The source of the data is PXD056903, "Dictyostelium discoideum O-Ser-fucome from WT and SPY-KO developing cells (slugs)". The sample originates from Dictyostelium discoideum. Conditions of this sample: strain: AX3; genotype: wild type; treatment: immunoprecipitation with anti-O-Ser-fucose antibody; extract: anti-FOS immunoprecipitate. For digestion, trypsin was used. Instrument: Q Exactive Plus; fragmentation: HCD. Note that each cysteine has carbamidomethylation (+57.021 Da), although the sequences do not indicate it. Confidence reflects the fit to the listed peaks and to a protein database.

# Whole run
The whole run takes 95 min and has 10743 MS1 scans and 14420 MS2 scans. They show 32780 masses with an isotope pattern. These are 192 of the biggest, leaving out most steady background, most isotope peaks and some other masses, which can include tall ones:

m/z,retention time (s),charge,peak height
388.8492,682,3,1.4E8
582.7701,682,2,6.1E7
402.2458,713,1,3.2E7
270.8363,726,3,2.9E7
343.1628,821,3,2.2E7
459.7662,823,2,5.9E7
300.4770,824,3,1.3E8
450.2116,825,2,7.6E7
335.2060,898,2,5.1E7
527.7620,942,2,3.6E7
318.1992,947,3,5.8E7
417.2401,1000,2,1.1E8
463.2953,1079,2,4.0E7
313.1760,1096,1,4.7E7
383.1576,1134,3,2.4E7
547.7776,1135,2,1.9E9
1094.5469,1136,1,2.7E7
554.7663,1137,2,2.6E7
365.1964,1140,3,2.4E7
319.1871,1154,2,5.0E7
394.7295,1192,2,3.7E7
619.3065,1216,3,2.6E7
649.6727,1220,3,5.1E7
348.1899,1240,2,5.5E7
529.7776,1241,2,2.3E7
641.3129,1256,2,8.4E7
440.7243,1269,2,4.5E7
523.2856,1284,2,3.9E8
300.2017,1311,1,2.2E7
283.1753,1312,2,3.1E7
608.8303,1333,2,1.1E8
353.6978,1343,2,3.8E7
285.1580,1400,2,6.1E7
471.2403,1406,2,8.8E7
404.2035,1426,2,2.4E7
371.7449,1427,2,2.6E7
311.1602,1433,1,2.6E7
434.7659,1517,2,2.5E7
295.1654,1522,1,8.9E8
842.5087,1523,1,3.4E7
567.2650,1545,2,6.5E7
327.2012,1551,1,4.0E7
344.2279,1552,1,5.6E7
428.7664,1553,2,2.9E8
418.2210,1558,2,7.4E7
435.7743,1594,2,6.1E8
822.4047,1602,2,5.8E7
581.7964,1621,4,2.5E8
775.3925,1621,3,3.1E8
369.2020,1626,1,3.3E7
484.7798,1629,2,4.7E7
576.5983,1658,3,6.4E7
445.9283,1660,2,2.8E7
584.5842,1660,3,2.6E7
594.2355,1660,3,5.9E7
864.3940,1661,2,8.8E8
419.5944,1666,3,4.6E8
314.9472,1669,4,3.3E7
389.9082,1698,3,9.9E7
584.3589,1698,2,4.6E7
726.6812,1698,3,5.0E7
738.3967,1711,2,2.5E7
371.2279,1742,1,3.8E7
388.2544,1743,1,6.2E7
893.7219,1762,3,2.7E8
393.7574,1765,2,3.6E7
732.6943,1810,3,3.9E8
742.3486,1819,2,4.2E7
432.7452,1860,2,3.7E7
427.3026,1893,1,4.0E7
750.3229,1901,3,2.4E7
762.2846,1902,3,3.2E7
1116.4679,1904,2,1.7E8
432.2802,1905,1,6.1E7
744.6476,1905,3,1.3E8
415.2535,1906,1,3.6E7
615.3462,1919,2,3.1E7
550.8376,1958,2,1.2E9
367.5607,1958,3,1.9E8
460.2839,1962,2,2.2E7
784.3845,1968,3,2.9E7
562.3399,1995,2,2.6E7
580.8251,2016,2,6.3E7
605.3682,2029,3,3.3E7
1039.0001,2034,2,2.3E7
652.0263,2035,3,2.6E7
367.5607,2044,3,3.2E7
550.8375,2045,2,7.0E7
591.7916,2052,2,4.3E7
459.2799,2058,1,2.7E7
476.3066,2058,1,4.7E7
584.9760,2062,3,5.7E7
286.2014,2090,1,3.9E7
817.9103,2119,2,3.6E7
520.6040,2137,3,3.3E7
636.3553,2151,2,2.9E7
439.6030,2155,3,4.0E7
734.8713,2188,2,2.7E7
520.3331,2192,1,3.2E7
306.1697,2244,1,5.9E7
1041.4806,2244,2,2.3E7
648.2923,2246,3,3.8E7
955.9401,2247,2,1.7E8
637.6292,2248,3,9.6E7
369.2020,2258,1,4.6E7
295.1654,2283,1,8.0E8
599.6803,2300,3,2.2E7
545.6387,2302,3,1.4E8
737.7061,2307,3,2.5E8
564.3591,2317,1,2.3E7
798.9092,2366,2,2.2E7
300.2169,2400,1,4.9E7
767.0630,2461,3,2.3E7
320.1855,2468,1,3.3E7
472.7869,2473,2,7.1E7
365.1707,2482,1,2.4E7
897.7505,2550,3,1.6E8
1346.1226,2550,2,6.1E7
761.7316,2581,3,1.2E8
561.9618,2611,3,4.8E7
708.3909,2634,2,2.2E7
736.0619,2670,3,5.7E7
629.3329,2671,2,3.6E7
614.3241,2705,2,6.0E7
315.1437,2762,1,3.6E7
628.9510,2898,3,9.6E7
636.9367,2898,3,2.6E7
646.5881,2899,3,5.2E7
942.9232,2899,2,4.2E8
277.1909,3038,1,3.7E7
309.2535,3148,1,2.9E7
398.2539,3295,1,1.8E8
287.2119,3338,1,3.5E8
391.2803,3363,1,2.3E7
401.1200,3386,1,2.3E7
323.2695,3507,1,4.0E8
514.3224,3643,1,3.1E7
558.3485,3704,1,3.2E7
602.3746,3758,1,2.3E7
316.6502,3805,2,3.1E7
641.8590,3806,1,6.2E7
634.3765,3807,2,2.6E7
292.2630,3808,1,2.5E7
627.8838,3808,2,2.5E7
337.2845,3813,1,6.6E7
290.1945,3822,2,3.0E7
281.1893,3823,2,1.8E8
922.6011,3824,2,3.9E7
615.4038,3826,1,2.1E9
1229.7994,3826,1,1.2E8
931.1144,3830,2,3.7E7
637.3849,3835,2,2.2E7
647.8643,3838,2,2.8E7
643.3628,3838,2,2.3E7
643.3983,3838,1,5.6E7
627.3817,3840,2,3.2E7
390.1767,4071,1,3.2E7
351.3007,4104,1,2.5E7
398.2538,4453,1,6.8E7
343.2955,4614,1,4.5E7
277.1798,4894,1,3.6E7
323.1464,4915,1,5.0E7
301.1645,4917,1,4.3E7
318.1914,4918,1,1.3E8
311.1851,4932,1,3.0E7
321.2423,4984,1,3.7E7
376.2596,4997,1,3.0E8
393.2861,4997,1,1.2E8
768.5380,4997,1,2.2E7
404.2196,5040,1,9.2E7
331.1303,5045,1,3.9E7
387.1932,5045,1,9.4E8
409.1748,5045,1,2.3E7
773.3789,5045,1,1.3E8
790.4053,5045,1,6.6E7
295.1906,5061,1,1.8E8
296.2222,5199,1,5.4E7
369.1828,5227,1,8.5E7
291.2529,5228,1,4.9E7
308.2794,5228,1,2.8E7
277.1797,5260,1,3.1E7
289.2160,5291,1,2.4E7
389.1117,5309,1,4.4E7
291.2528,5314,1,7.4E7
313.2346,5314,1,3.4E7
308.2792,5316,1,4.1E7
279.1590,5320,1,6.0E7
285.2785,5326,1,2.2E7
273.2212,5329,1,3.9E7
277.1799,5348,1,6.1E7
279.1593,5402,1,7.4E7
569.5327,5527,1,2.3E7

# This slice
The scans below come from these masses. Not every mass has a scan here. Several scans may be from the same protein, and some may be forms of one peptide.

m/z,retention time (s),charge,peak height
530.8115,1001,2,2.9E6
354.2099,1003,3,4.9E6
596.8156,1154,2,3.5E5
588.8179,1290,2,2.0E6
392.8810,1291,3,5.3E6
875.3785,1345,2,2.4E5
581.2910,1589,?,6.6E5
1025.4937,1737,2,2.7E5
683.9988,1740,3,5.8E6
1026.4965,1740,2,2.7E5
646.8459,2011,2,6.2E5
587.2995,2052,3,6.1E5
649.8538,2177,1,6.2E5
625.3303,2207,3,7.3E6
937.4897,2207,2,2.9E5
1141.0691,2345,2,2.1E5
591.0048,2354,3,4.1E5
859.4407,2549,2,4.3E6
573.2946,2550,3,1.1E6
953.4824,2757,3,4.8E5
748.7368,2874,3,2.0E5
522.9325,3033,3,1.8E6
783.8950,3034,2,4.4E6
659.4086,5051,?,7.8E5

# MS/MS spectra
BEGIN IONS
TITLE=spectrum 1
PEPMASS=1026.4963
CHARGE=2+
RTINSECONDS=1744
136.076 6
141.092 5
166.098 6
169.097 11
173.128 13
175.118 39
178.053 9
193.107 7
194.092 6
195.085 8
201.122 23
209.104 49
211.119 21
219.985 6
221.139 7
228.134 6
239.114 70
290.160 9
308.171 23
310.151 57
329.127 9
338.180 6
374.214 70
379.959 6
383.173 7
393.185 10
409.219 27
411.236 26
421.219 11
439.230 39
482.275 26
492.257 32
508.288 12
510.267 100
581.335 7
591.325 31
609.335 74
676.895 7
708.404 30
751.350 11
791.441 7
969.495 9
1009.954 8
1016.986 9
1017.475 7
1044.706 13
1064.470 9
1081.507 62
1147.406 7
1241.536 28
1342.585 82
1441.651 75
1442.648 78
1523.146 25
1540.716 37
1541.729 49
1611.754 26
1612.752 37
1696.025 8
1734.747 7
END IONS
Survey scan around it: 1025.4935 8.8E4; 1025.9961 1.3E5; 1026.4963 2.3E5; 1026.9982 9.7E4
What it could be: {"TVTHAVVTCPAYFNDAQR with an M+2 precursor": 0.99}
Protein: Luminal-binding protein 2 (bip2, Q8T869)
Peak labels: y1+ at 175.118, y3+ at 374.214, y9+ at 1081.507, y10+ at 1241.536, y11+ at 1342.585, y12+ at 1441.651, y13+ at 1540.716, y14+ at 1611.754, b2+ at 201.122, b4+ at 439.230, b5+ at 510.267, b6+ at 609.335, b7+ at 708.404, y9-NH3+ at 1064.470, b4-H2O+ at 421.219, b5-H2O+ at 492.257, b6-H2O+ at 591.325, b8-H2O+ at 791.441, a2+ at 173.128, a4+ at 411.236, a5+ at 482.275, precursor-NH3++ at 1016.986, int(PA) at 169.097, int(HA) at 209.104, int(TH-CO) at 211.119, int(TH) at 239.114, int(HAV) at 308.171, int(THA) at 310.151, int(CPA) at 329.127, int(VTH) at 338.180, int(VTHA) at 409.219, imm(Y) at 136.076, y12+ 13C at 1442.648, y13+ 13C at 1541.729, y14+ 13C at 1612.752

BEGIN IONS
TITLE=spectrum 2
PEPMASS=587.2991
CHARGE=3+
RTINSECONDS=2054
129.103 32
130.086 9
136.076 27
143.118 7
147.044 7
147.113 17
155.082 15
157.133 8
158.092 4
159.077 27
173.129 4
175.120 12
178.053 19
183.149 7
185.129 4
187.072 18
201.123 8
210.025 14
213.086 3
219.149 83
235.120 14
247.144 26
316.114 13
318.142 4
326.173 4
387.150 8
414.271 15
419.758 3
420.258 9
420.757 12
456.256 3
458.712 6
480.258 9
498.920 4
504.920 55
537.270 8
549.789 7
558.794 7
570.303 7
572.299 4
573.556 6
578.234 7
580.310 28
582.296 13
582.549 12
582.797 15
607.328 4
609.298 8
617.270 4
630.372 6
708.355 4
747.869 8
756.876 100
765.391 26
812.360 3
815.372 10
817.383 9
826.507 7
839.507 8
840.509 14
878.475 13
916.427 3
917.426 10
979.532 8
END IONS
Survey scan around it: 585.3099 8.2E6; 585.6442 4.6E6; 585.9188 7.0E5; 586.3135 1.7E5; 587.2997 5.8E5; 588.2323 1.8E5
What it could be: {"FVPDSPHTIGVEFGTR with an M+1 precursor": 0.99}
Protein: Ras-related protein Rab-14 (rab14, P36410)
Peak labels: y1+ at 175.120, y4+ at 480.258, y5+ at 609.298, y7+ at 765.391, y8+ at 878.475, y9+ at 979.532, y10++ at 558.794, y11++ at 607.328, y14++ at 756.876, y14+++ at 504.920, b2+ at 247.144, y1-NH3+ at 158.092, y10-H2O++ at 549.789, y14-H2O++ at 747.869, a2+ at 219.149

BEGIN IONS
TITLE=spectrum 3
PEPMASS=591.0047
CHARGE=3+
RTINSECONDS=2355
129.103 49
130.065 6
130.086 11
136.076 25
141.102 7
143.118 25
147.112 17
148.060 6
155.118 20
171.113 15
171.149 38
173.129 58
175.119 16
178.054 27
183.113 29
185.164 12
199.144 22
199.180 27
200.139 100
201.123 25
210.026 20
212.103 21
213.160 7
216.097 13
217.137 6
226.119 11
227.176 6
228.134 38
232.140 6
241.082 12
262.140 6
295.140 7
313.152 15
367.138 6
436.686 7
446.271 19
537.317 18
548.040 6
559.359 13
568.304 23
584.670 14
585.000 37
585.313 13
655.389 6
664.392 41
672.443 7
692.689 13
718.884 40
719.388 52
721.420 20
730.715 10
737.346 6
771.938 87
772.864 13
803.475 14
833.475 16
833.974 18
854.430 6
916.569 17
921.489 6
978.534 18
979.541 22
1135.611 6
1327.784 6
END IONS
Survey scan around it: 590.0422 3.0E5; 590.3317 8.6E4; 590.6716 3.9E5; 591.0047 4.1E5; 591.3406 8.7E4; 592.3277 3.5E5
What it could be: {"NLTNPNTVIMLIGNKK with an M+1 precursor": 0.99}
Protein: Ras-related protein Rab-14 (rab14, P36410)
Peak labels: y1+ at 147.112, y4+ at 446.271, y5+ at 559.359, y6+ at 672.443, y7+ at 803.475, y8+ at 916.569, y12+ at 1327.784, y12++ at 664.392, y13++ at 721.420, y14++ at 771.938, b2+ at 228.134, b8+ at 854.430, y1-H2O+ at 129.103, y1-NH3+ at 130.086, y12-H2O++ at 655.389, b7-H2O+ at 737.346, a2+ at 200.139, precursor-H2O+++ at 584.670, precursor-NH3+++ at 585.000, int(TNP-H2O) at 295.140, int(TNP) at 313.152

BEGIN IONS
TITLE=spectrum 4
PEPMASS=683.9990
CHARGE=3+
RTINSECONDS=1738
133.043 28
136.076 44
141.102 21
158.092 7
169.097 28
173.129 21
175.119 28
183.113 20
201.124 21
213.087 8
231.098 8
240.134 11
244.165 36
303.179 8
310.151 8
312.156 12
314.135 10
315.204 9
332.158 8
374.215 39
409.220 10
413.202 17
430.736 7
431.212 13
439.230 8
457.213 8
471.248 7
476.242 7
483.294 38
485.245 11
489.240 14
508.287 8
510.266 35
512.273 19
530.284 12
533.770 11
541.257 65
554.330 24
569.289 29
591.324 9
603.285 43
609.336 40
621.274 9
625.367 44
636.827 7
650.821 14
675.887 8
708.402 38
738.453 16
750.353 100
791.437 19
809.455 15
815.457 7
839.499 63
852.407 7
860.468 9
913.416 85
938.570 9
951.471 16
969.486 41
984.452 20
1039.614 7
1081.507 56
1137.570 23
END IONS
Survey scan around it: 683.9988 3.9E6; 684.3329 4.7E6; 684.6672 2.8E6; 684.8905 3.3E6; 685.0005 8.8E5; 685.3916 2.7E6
What it could be: {"TVTHAVVTCPAYFNDAQR": 0.99}
Protein: Luminal-binding protein 2 (bip2, Q8T869)
Peak labels: y1+ at 175.119, y2+ at 303.179, y3+ at 374.215, y4+ at 489.240, y5+ at 603.285, y6+ at 750.353, y7+ at 913.416, y7++ at 457.213, y8+ at 984.452, y9+ at 1081.507, y9++ at 541.257, y10++ at 621.274, b2+ at 201.124, b4+ at 439.230, b5+ at 510.266, b6+ at 609.336, b7+ at 708.402, b8+ at 809.455, b9+ at 969.486, b9++ at 485.245, b10++ at 533.770, b11+ at 1137.570, b11++ at 569.289, b12++ at 650.821, y1-NH3+ at 158.092, b2-H2O+ at 183.113, b6-H2O+ at 591.324, b8-H2O+ at 791.437, b9-H2O+ at 951.471, b9-H2O++ at 476.242, a2+ at 173.129, int(PA-CO) at 141.102, int(PA) at 169.097, int(THA) at 310.151, int(VTHA) at 409.220, imm(C(cam)) at 133.043, imm(Y) at 136.076
Further peaks fit a co-eluting peptide: VTETVTIAAPAAPK (2+, m/z 684.89): y2+ at 244.165, y3+ at 315.204, b4+ at 431.212, y5+ at 483.294, b5+ at 530.284, y6+ at 554.330, y7+ at 625.367, y8+ at 738.453, b8+ at 815.457, y9+ at 839.499, y10+ at 938.570, y11+ at 1039.614

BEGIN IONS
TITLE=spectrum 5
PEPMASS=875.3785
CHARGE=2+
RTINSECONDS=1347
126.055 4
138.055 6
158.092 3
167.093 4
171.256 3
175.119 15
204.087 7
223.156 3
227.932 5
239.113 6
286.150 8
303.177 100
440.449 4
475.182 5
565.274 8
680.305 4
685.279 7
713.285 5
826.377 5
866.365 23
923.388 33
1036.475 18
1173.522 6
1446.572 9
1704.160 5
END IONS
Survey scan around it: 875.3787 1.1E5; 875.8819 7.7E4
What it could be: {"STNGDTHLGGEDFDQR with an M+1 precursor": 0.99}
Protein: Luminal-binding protein 2 (bip2, Q8T869)
Peak labels: y1+ at 175.119, y2+ at 303.177, y4+ at 565.274, y5+ at 680.305, y7+ at 866.365, y8+ at 923.388, y9+ at 1036.475, y10+ at 1173.522, b5+ at 475.182, b7+ at 713.285, b8+ at 826.377, b14+ at 1446.572, y1-NH3+ at 158.092, y2-NH3+ at 286.150, int(TH) at 239.113

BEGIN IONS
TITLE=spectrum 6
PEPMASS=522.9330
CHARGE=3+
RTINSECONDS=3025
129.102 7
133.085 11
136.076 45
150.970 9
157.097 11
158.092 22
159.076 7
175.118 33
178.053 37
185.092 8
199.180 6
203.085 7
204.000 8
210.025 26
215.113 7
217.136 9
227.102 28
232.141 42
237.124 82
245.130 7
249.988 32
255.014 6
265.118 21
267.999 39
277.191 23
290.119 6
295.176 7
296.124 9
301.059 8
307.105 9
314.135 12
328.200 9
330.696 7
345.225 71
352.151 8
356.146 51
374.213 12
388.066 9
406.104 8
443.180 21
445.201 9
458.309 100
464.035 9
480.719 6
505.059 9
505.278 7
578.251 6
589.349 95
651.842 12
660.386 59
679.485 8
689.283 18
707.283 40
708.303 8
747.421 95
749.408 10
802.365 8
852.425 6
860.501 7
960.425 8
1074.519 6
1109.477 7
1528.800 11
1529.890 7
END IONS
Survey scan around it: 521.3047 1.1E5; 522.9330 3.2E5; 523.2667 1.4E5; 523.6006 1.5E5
What it could be: {"TYSPEEISAMILGR": 0.99}
Protein: Luminal-binding protein 2 (bip2, Q8T869)
Peak labels: y1+ at 175.118, y2+ at 232.141, y3+ at 345.225, y4+ at 458.309, y5+ at 589.349, y5++ at 295.176, y6+ at 660.386, y6++ at 330.696, y7+ at 747.421, y7++ at 374.213, y8+ at 860.501, y12++ at 651.842, b2+ at 265.118, b3+ at 352.151, b5+ at 578.251, b6+ at 707.283, b10+ at 1109.477, y1-NH3+ at 158.092, y2-NH3+ at 215.113, y3-NH3+ at 328.200, b6-H2O+ at 689.283, b7-H2O+ at 802.365, b9-H2O+ at 960.425, a2+ at 237.124, int(SP-CO) at 157.097, int(SA) at 159.076, int(SP) at 185.092, int(AM) at 203.085, int(MI-CO) at 217.136, int(PE) at 227.102, int(MI) at 245.130, int(SAM) at 290.119, int(SPE-H2O) at 296.124, int(SPE) at 314.135, int(PEE) at 356.146, int(SPEE) at 443.180, imm(Y) at 136.076

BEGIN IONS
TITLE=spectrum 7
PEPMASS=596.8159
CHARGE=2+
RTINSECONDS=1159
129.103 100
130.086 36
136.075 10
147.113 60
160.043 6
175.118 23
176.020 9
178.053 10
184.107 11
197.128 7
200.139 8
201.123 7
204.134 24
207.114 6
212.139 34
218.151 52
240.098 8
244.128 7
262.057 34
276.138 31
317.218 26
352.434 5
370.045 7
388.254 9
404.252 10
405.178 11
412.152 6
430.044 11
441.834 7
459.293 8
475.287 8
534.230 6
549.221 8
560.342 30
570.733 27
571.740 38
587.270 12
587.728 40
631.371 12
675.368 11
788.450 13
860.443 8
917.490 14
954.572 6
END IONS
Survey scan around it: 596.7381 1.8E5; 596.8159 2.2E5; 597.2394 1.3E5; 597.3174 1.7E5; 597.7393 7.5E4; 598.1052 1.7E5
What it could be: {"M(ox)KEIAEASLGK": 0.99}
Protein: Luminal-binding protein 2 (bip2, Q8T869)
Peak labels: y1+ at 147.113, y2+ at 204.134, y3+ at 317.218, y4+ at 404.252, y5+ at 475.287, y7+ at 675.368, y8+ at 788.450, y9+ at 917.490, b2+ at 276.138, b3+ at 405.178, y1-H2O+ at 129.103, y1-NH3+ at 130.086, b2-CH4SO+ at 212.139

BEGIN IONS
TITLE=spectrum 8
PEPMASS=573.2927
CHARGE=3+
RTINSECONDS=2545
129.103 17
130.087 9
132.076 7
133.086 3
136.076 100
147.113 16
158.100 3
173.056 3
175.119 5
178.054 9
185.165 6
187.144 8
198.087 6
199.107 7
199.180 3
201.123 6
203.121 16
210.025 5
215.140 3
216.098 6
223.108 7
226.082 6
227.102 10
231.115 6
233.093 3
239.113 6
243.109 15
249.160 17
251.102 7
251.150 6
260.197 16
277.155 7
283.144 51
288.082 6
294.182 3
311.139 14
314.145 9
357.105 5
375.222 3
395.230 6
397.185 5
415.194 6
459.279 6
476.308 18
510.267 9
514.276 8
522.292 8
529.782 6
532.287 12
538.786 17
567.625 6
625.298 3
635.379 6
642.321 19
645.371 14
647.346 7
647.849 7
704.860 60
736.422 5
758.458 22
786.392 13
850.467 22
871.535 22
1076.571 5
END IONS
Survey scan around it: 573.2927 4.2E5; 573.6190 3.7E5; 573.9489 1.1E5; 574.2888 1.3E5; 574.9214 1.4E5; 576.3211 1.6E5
What it could be: {"NQATLNPENTIFDIK": 0.90}
Protein: Luminal-binding protein 2 (bip2, Q8T869)
Peak labels: y1+ at 147.113, y2+ at 260.197, y3+ at 375.222, y4+ at 522.292, y5+ at 635.379, y6+ at 736.422, y7+ at 850.467, y9+ at 1076.571, y9++ at 538.786, b2+ at 243.109, b3+ at 314.145, b4+ at 415.194, b6+ at 642.321, y1-H2O+ at 129.103, y1-NH3+ at 130.087, y9-H2O++ at 529.782, b2-NH3+ at 226.082, b4-H2O+ at 397.185, b5-H2O+ at 510.267, b6-NH3+ at 625.298, precursor-NH3+++ at 567.625
Further peaks fit a co-eluting peptide: FYDGDSYIILHTFK (3+, m/z 573.62): y2+ at 294.182, b2+ at 311.139, y3+ at 395.230, y4+ at 532.287, y5+ at 645.371, y6+ at 758.458, y7+ at 871.535

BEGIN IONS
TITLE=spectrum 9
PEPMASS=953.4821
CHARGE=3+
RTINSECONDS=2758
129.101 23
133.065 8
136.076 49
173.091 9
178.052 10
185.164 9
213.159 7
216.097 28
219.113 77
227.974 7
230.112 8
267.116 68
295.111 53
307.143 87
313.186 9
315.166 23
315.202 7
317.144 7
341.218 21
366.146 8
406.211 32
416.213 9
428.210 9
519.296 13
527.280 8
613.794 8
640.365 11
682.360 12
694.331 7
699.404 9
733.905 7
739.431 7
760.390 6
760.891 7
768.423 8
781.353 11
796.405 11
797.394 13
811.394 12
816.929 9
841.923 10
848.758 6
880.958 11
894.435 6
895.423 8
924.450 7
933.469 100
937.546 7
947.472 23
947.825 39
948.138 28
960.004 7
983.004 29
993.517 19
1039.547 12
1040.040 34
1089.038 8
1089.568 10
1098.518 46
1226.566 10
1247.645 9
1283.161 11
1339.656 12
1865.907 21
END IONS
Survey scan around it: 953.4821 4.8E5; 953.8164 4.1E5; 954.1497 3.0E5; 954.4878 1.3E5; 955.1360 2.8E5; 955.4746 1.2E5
What it could be: {"YMATSQVLVPSKDVLQGTEEYLVCK": 0.99}
Peak labels: y2+ at 307.143, y3+ at 406.211, y4+ at 519.296, y5+ at 682.360, y6+ at 811.394, y9+ at 1098.518, y10+ at 1226.566, y10++ at 613.794, y11+ at 1339.656, y16+ at 1865.907, y16++ at 933.469, y17++ at 983.004, y18++ at 1039.547, b2+ at 295.111, b3+ at 366.146, b7+ at 781.353, b8+ at 894.435, b9+ at 993.517, b14++ at 760.390, b15++ at 816.929, b16++ at 880.958, b18++ at 960.004, b20++ at 1089.038, y1-H2O+ at 129.101, y16-H2O++ at 924.450, a2+ at 267.116, precursor-H2O+++ at 947.472, int(AT) at 173.091, int(VL-CO) at 185.164, int(VL) at 213.159, int(SQ) at 216.097, int(PSK) at 313.186, int(SQV) at 315.166, int(TSQ) at 317.144, int(QVL) at 341.218, int(TSQV) at 416.213, int(PSKD) at 428.210, int(PSKDV) at 527.280, int(PSKDVL) at 640.365, imm(Y) at 136.076, b14++ 13C at 760.891

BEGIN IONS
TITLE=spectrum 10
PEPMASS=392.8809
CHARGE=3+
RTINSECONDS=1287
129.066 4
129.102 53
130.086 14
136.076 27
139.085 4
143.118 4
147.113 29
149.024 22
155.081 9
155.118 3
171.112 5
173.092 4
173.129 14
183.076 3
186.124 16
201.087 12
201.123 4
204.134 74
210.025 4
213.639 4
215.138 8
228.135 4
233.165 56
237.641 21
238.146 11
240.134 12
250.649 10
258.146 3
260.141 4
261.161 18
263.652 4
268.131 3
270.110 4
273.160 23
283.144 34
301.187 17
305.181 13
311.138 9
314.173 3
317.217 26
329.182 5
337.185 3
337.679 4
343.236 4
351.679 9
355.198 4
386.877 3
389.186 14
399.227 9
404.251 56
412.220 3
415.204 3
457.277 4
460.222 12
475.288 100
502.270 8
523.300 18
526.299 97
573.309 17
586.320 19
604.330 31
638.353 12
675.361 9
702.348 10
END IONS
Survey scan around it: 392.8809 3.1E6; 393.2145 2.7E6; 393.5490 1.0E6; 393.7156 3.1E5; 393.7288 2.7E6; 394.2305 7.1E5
Relative to scan 7, this peptide measures about 16.00 Da lighter. The peaks in common include that scan's y1+, y2+, y3+, y4+, y5+ and y7+. Shifted by that mass: that scan's b2+ to 260.141, b3+ to 389.186.
What it could be: {"MKEIAEASLGK": 0.99}
Protein: Luminal-binding protein 2 (bip2, Q8T869)
Peak labels: y1+ at 147.113, y2+ at 204.134, y3+ at 317.217, y4+ at 404.251, y5+ at 475.288, y5++ at 238.146, y6+ at 604.330, y7+ at 675.361, y10++ at 523.300, b2+ at 260.141, b3+ at 389.186, b4+ at 502.270, b5+ at 573.309, b6+ at 702.348, b6++ at 351.679, y1-H2O+ at 129.102, y1-NH3+ at 130.086, y2-H2O+ at 186.124, y5-H2O+ at 457.277, y6-H2O+ at 586.320, y7-H2O++ at 329.182, precursor-H2O+++ at 386.877, int(LG-CO) at 143.118, int(LG) at 171.112, int(AE-CO) at 173.092, int(SL-CO) at 173.129, int(AE-H2O) at 183.076, int(AE) at 201.087, int(SL) at 201.123, int(KE-H2O) at 240.134, int(KE) at 258.146, int(EIA) at 314.173

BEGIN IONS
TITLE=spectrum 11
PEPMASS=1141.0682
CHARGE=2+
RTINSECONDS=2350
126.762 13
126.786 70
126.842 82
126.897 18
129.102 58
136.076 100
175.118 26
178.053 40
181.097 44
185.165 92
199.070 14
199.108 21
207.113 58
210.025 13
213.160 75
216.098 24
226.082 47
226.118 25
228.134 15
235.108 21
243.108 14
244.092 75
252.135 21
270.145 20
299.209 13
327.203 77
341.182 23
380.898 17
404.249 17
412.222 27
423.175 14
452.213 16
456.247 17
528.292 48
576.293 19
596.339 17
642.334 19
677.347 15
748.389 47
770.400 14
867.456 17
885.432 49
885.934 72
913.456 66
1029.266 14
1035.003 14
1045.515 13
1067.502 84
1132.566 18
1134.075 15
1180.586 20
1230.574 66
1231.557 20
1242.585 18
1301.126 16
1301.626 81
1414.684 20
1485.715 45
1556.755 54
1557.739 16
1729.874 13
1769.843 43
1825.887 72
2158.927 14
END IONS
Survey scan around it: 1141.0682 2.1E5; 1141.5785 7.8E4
What it could be: {"VINEPTAAALAYGFDATGDKEK": 0.99}
Protein: Luminal-binding protein 2 (bip2, Q8T869)
Peak labels: y3+ at 404.249, y5+ at 576.293, y6+ at 677.347, y7+ at 748.389, y10+ at 1067.502, y11+ at 1230.574, y12+ at 1301.626, y13+ at 1414.684, y14+ at 1485.715, y15+ at 1556.755, y18+ at 1825.887, y18++ at 913.456, y20++ at 1035.003, b2+ at 213.160, b3+ at 327.203, b4+ at 456.247, b9+ at 867.456, y1-H2O+ at 129.102, a2+ at 185.165, a3+ at 299.209, precursor-NH3++ at 1132.566, int(PT-H2O) at 181.097, int(PT) at 199.108, int(AY-CO) at 207.113, int(NE-CO) at 216.098, int(NE-H2O) at 226.082, int(IN) at 228.134, int(AY) at 235.108, int(NE) at 244.092, int(PTA-H2O) at 252.135, int(PTA) at 270.145, int(PTAA) at 341.182, int(PTAAA) at 412.222, imm(Y) at 136.076

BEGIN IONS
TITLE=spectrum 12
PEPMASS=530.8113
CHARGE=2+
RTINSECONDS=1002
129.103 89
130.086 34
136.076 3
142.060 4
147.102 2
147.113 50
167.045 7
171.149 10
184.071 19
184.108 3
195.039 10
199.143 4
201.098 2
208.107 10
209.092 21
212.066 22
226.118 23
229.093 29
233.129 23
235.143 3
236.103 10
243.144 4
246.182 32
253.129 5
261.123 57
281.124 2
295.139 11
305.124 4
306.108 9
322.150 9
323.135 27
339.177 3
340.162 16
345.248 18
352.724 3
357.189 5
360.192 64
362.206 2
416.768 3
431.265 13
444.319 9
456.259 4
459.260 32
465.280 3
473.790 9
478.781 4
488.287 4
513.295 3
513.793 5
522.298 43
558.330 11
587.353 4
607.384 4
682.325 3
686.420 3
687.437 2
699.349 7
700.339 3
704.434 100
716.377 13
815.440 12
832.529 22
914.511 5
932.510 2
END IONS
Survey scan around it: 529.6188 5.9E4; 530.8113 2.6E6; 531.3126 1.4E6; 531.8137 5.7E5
What it could be: {"NNKPYVVVK": 0.99}
Protein: Luminal-binding protein 2 (bip2, Q8T869)
Peak labels: y1+ at 147.113, y2+ at 246.182, y3+ at 345.248, y4+ at 444.319, y5+ at 607.384, y6+ at 704.434, y6++ at 352.724, y7+ at 832.529, y7++ at 416.768, y8++ at 473.790, b2+ at 229.093, b3+ at 357.189, b6+ at 716.377, b7+ at 815.440, b8+ at 914.511, y1-H2O+ at 129.103, y1-NH3+ at 130.086, y8-NH3++ at 465.280, b2-NH3+ at 212.066, b3-H2O+ at 339.177, b3-NH3+ at 340.162, b6-NH3+ at 699.349, a2+ at 201.098, precursor-NH3++ at 522.298, int(VV-CO) at 171.149, int(VV) at 199.143, int(PY-CO) at 233.129, int(NK) at 243.144, int(PY) at 261.123, int(PYV) at 360.192, int(YVV) at 362.206, int(PYVV) at 459.260, int(KPYV) at 488.287, int(PYVVV) at 558.330, imm(Y) at 136.076

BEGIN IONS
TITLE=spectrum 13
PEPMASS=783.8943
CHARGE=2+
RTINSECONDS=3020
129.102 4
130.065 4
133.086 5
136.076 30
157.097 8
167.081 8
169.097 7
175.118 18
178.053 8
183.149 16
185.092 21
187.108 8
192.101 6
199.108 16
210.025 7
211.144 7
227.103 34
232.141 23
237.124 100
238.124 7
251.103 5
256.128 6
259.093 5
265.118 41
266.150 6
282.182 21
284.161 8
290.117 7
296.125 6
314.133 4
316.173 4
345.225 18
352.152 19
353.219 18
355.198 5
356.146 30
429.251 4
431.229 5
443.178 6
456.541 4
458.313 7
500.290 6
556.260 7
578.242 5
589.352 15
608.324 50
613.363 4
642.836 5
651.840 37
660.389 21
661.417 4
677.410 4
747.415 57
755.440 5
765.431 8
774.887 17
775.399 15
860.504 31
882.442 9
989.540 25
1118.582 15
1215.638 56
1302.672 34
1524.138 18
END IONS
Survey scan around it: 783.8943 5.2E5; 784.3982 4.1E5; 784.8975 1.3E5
The same neutral mass as scan 6, in a different charge state and at about the same time. Recurring here: that scan's y2+, y3+, y4+, y5+, y6+, y7+, y8+ and y12++.
What it could be: {"TYSPEEISAMILGR": 0.99}
Protein: Luminal-binding protein 2 (bip2, Q8T869)
Peak labels: y1+ at 175.118, y2+ at 232.141, y3+ at 345.225, y4+ at 458.313, y5+ at 589.352, y6+ at 660.389, y7+ at 747.415, y8+ at 860.504, y9+ at 989.540, y10+ at 1118.582, y11+ at 1215.638, y11++ at 608.324, y12+ at 1302.672, y12++ at 651.840, b2+ at 265.118, b3+ at 352.152, b5+ at 578.242, y12-H2O++ at 642.836, a2+ at 237.124, precursor-H2O++ at 774.887, int(SP-CO) at 157.097, int(SP-H2O) at 167.081, int(SP) at 185.092, int(PE-CO) at 199.108, int(PE) at 227.103, int(YS) at 251.103, int(EE) at 259.093, int(SAM) at 290.117, int(SPE-H2O) at 296.125, int(SPE) at 314.133, int(PEE) at 356.146, int(AMIL) at 429.251, int(SPEE) at 443.178, int(PEEIS) at 556.260, imm(Y) at 136.076

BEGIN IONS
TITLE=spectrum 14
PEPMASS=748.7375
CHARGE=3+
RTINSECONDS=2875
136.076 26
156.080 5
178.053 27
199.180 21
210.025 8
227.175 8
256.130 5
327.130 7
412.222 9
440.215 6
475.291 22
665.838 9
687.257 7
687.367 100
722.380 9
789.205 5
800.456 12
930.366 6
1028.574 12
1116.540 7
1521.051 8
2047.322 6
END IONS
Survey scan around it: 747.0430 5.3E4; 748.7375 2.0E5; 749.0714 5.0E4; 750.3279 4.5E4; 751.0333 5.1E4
What it could be: {"LIFQSVQEGNVDLIPDGGITK with an M+1 precursor": 0.90}
Protein: Ras-related protein Rab-14 (rab14, P36410)
Peak labels: y5+ at 475.291, y7+ at 687.367, y8+ at 800.456, y10+ at 1028.574, b2+ at 227.175, a2+ at 199.180, int(PDGG) at 327.130, int(PDGGI) at 440.215

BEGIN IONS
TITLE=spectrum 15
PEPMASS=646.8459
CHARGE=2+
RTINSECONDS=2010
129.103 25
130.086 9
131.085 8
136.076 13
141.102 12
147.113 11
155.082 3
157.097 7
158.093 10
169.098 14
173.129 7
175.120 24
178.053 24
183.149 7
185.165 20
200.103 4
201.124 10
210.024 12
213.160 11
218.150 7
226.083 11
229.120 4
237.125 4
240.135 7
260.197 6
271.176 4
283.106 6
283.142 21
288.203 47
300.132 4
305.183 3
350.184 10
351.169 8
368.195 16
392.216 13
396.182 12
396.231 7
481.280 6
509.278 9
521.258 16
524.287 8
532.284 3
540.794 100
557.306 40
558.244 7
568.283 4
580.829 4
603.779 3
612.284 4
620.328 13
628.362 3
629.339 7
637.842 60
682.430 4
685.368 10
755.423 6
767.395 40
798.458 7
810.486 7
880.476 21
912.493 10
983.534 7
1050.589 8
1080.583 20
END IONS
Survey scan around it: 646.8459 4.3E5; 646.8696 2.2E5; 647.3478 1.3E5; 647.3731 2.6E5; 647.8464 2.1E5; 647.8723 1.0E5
What it could be: {"QNGLIFVESSAK": 0.99}
Protein: Ras-related protein Rab-14 (rab14, P36410)
Peak labels: y1+ at 147.113, y2+ at 218.150, y3+ at 305.183, y4+ at 392.216, y5+ at 521.258, y6+ at 620.328, y7+ at 767.395, y8+ at 880.476, y10+ at 1050.589, b3+ at 300.132, y1-H2O+ at 129.103, y1-NH3+ at 130.086, y2-NH3+ at 201.124, b2-NH3+ at 226.083, b3-NH3+ at 283.106, b5-NH3+ at 509.278, precursor-H2O++ at 637.842

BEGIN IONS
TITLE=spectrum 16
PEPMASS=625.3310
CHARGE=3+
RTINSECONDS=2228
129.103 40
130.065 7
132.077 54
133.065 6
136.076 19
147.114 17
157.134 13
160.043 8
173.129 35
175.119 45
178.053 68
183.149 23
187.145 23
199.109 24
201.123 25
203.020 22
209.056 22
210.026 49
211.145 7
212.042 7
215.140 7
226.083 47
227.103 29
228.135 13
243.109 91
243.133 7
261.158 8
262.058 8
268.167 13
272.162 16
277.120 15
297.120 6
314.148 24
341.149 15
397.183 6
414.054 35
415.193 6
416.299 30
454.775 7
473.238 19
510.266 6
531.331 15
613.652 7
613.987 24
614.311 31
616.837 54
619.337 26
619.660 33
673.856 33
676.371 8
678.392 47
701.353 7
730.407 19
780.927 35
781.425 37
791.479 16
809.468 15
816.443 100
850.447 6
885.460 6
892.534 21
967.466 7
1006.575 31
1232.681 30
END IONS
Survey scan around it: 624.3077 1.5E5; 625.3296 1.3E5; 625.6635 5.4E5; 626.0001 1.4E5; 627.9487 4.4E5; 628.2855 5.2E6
Compared with scan 8, this peptide measures about 156.11 Da heavier. The peaks in common include that scan's b2+, b3+ and b4+. Moved by the same mass: scan 8's y3+ to 531.331 (y4+ here), y4+ to 678.392 (y5+ here), y5+ to 791.479 (y6+ here), y6+ to 892.534 (y7+ here), y7+ to 1006.575 (y8+ here).
What it could be: {"NQATLNPENTIFDIKR": 0.99}
Protein: Luminal-binding protein 2 (bip2, Q8T869)
Peak labels: y1+ at 175.119, y3+ at 416.299, y4+ at 531.331, y5+ at 678.392, y6+ at 791.479, y7+ at 892.534, y8+ at 1006.575, y10+ at 1232.681, y10++ at 616.837, y11++ at 673.856, y12++ at 730.407, y13++ at 780.927, y14++ at 816.443, b2+ at 243.109, b3+ at 314.148, b4+ at 415.193, b15++ at 850.447, b2-NH3+ at 226.083, b3-NH3+ at 297.120, b4-H2O+ at 397.183, b5-H2O+ at 510.266, precursor-H2O+++ at 619.337, precursor-NH3+++ at 619.660, int(TL-CO) at 187.145, int(PE-CO) at 199.109, int(TL) at 215.140, int(PE) at 227.103, int(LN) at 228.135, int(IF) at 261.158, int(NPE) at 341.149, y13++ 13C at 781.425

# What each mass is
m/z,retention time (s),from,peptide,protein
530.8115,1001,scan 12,NNKPYVVVK,bip2
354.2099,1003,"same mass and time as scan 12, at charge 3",NNKPYVVVK,bip2
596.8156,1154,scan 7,M(ox)KEIAEASLGK,bip2
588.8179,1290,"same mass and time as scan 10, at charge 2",MKEIAEASLGK,bip2
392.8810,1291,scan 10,MKEIAEASLGK,bip2
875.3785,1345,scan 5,STNGDTHLGGEDFDQR with an M+1 precursor,bip2
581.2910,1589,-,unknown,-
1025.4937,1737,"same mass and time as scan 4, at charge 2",TVTHAVVTCPAYFNDAQR,bip2
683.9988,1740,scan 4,TVTHAVVTCPAYFNDAQR,bip2
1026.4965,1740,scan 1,TVTHAVVTCPAYFNDAQR with an M+2 precursor,bip2
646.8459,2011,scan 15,QNGLIFVESSAK,rab14
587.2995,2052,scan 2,FVPDSPHTIGVEFGTR with an M+1 precursor,rab14
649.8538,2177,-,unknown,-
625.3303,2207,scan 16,NQATLNPENTIFDIKR,bip2
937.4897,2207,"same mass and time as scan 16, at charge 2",NQATLNPENTIFDIKR,bip2
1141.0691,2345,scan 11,VINEPTAAALAYGFDATGDKEK,bip2
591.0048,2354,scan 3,NLTNPNTVIMLIGNKK with an M+1 precursor,rab14
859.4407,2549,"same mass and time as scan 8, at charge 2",NQATLNPENTIFDIK,bip2
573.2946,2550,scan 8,NQATLNPENTIFDIK,bip2
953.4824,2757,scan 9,YMATSQVLVPSKDVLQGTEEYLVCK,-
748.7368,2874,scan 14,LIFQSVQEGNVDLIPDGGITK with an M+1 precursor,rab14
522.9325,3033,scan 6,TYSPEEISAMILGR,bip2
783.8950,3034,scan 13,TYSPEEISAMILGR,bip2
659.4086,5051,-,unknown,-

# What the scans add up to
- Scans 1, 4, 5, 6, 7, 8, 10, 11, 12, 13 and 16: 8 peptides of Luminal-binding protein 2 (bip2, Q8T869). These scans cover residues 85-100, 126-134, 141-183, 200-221 and 249-264 of its 658 residues.
- Scans 2, 3, 14 and 15: 4 peptides of Ras-related protein Rab-14 (rab14, P36410). These scans cover residues 33-48, 108-123, 142-153 and 168-188 of its 206 residues.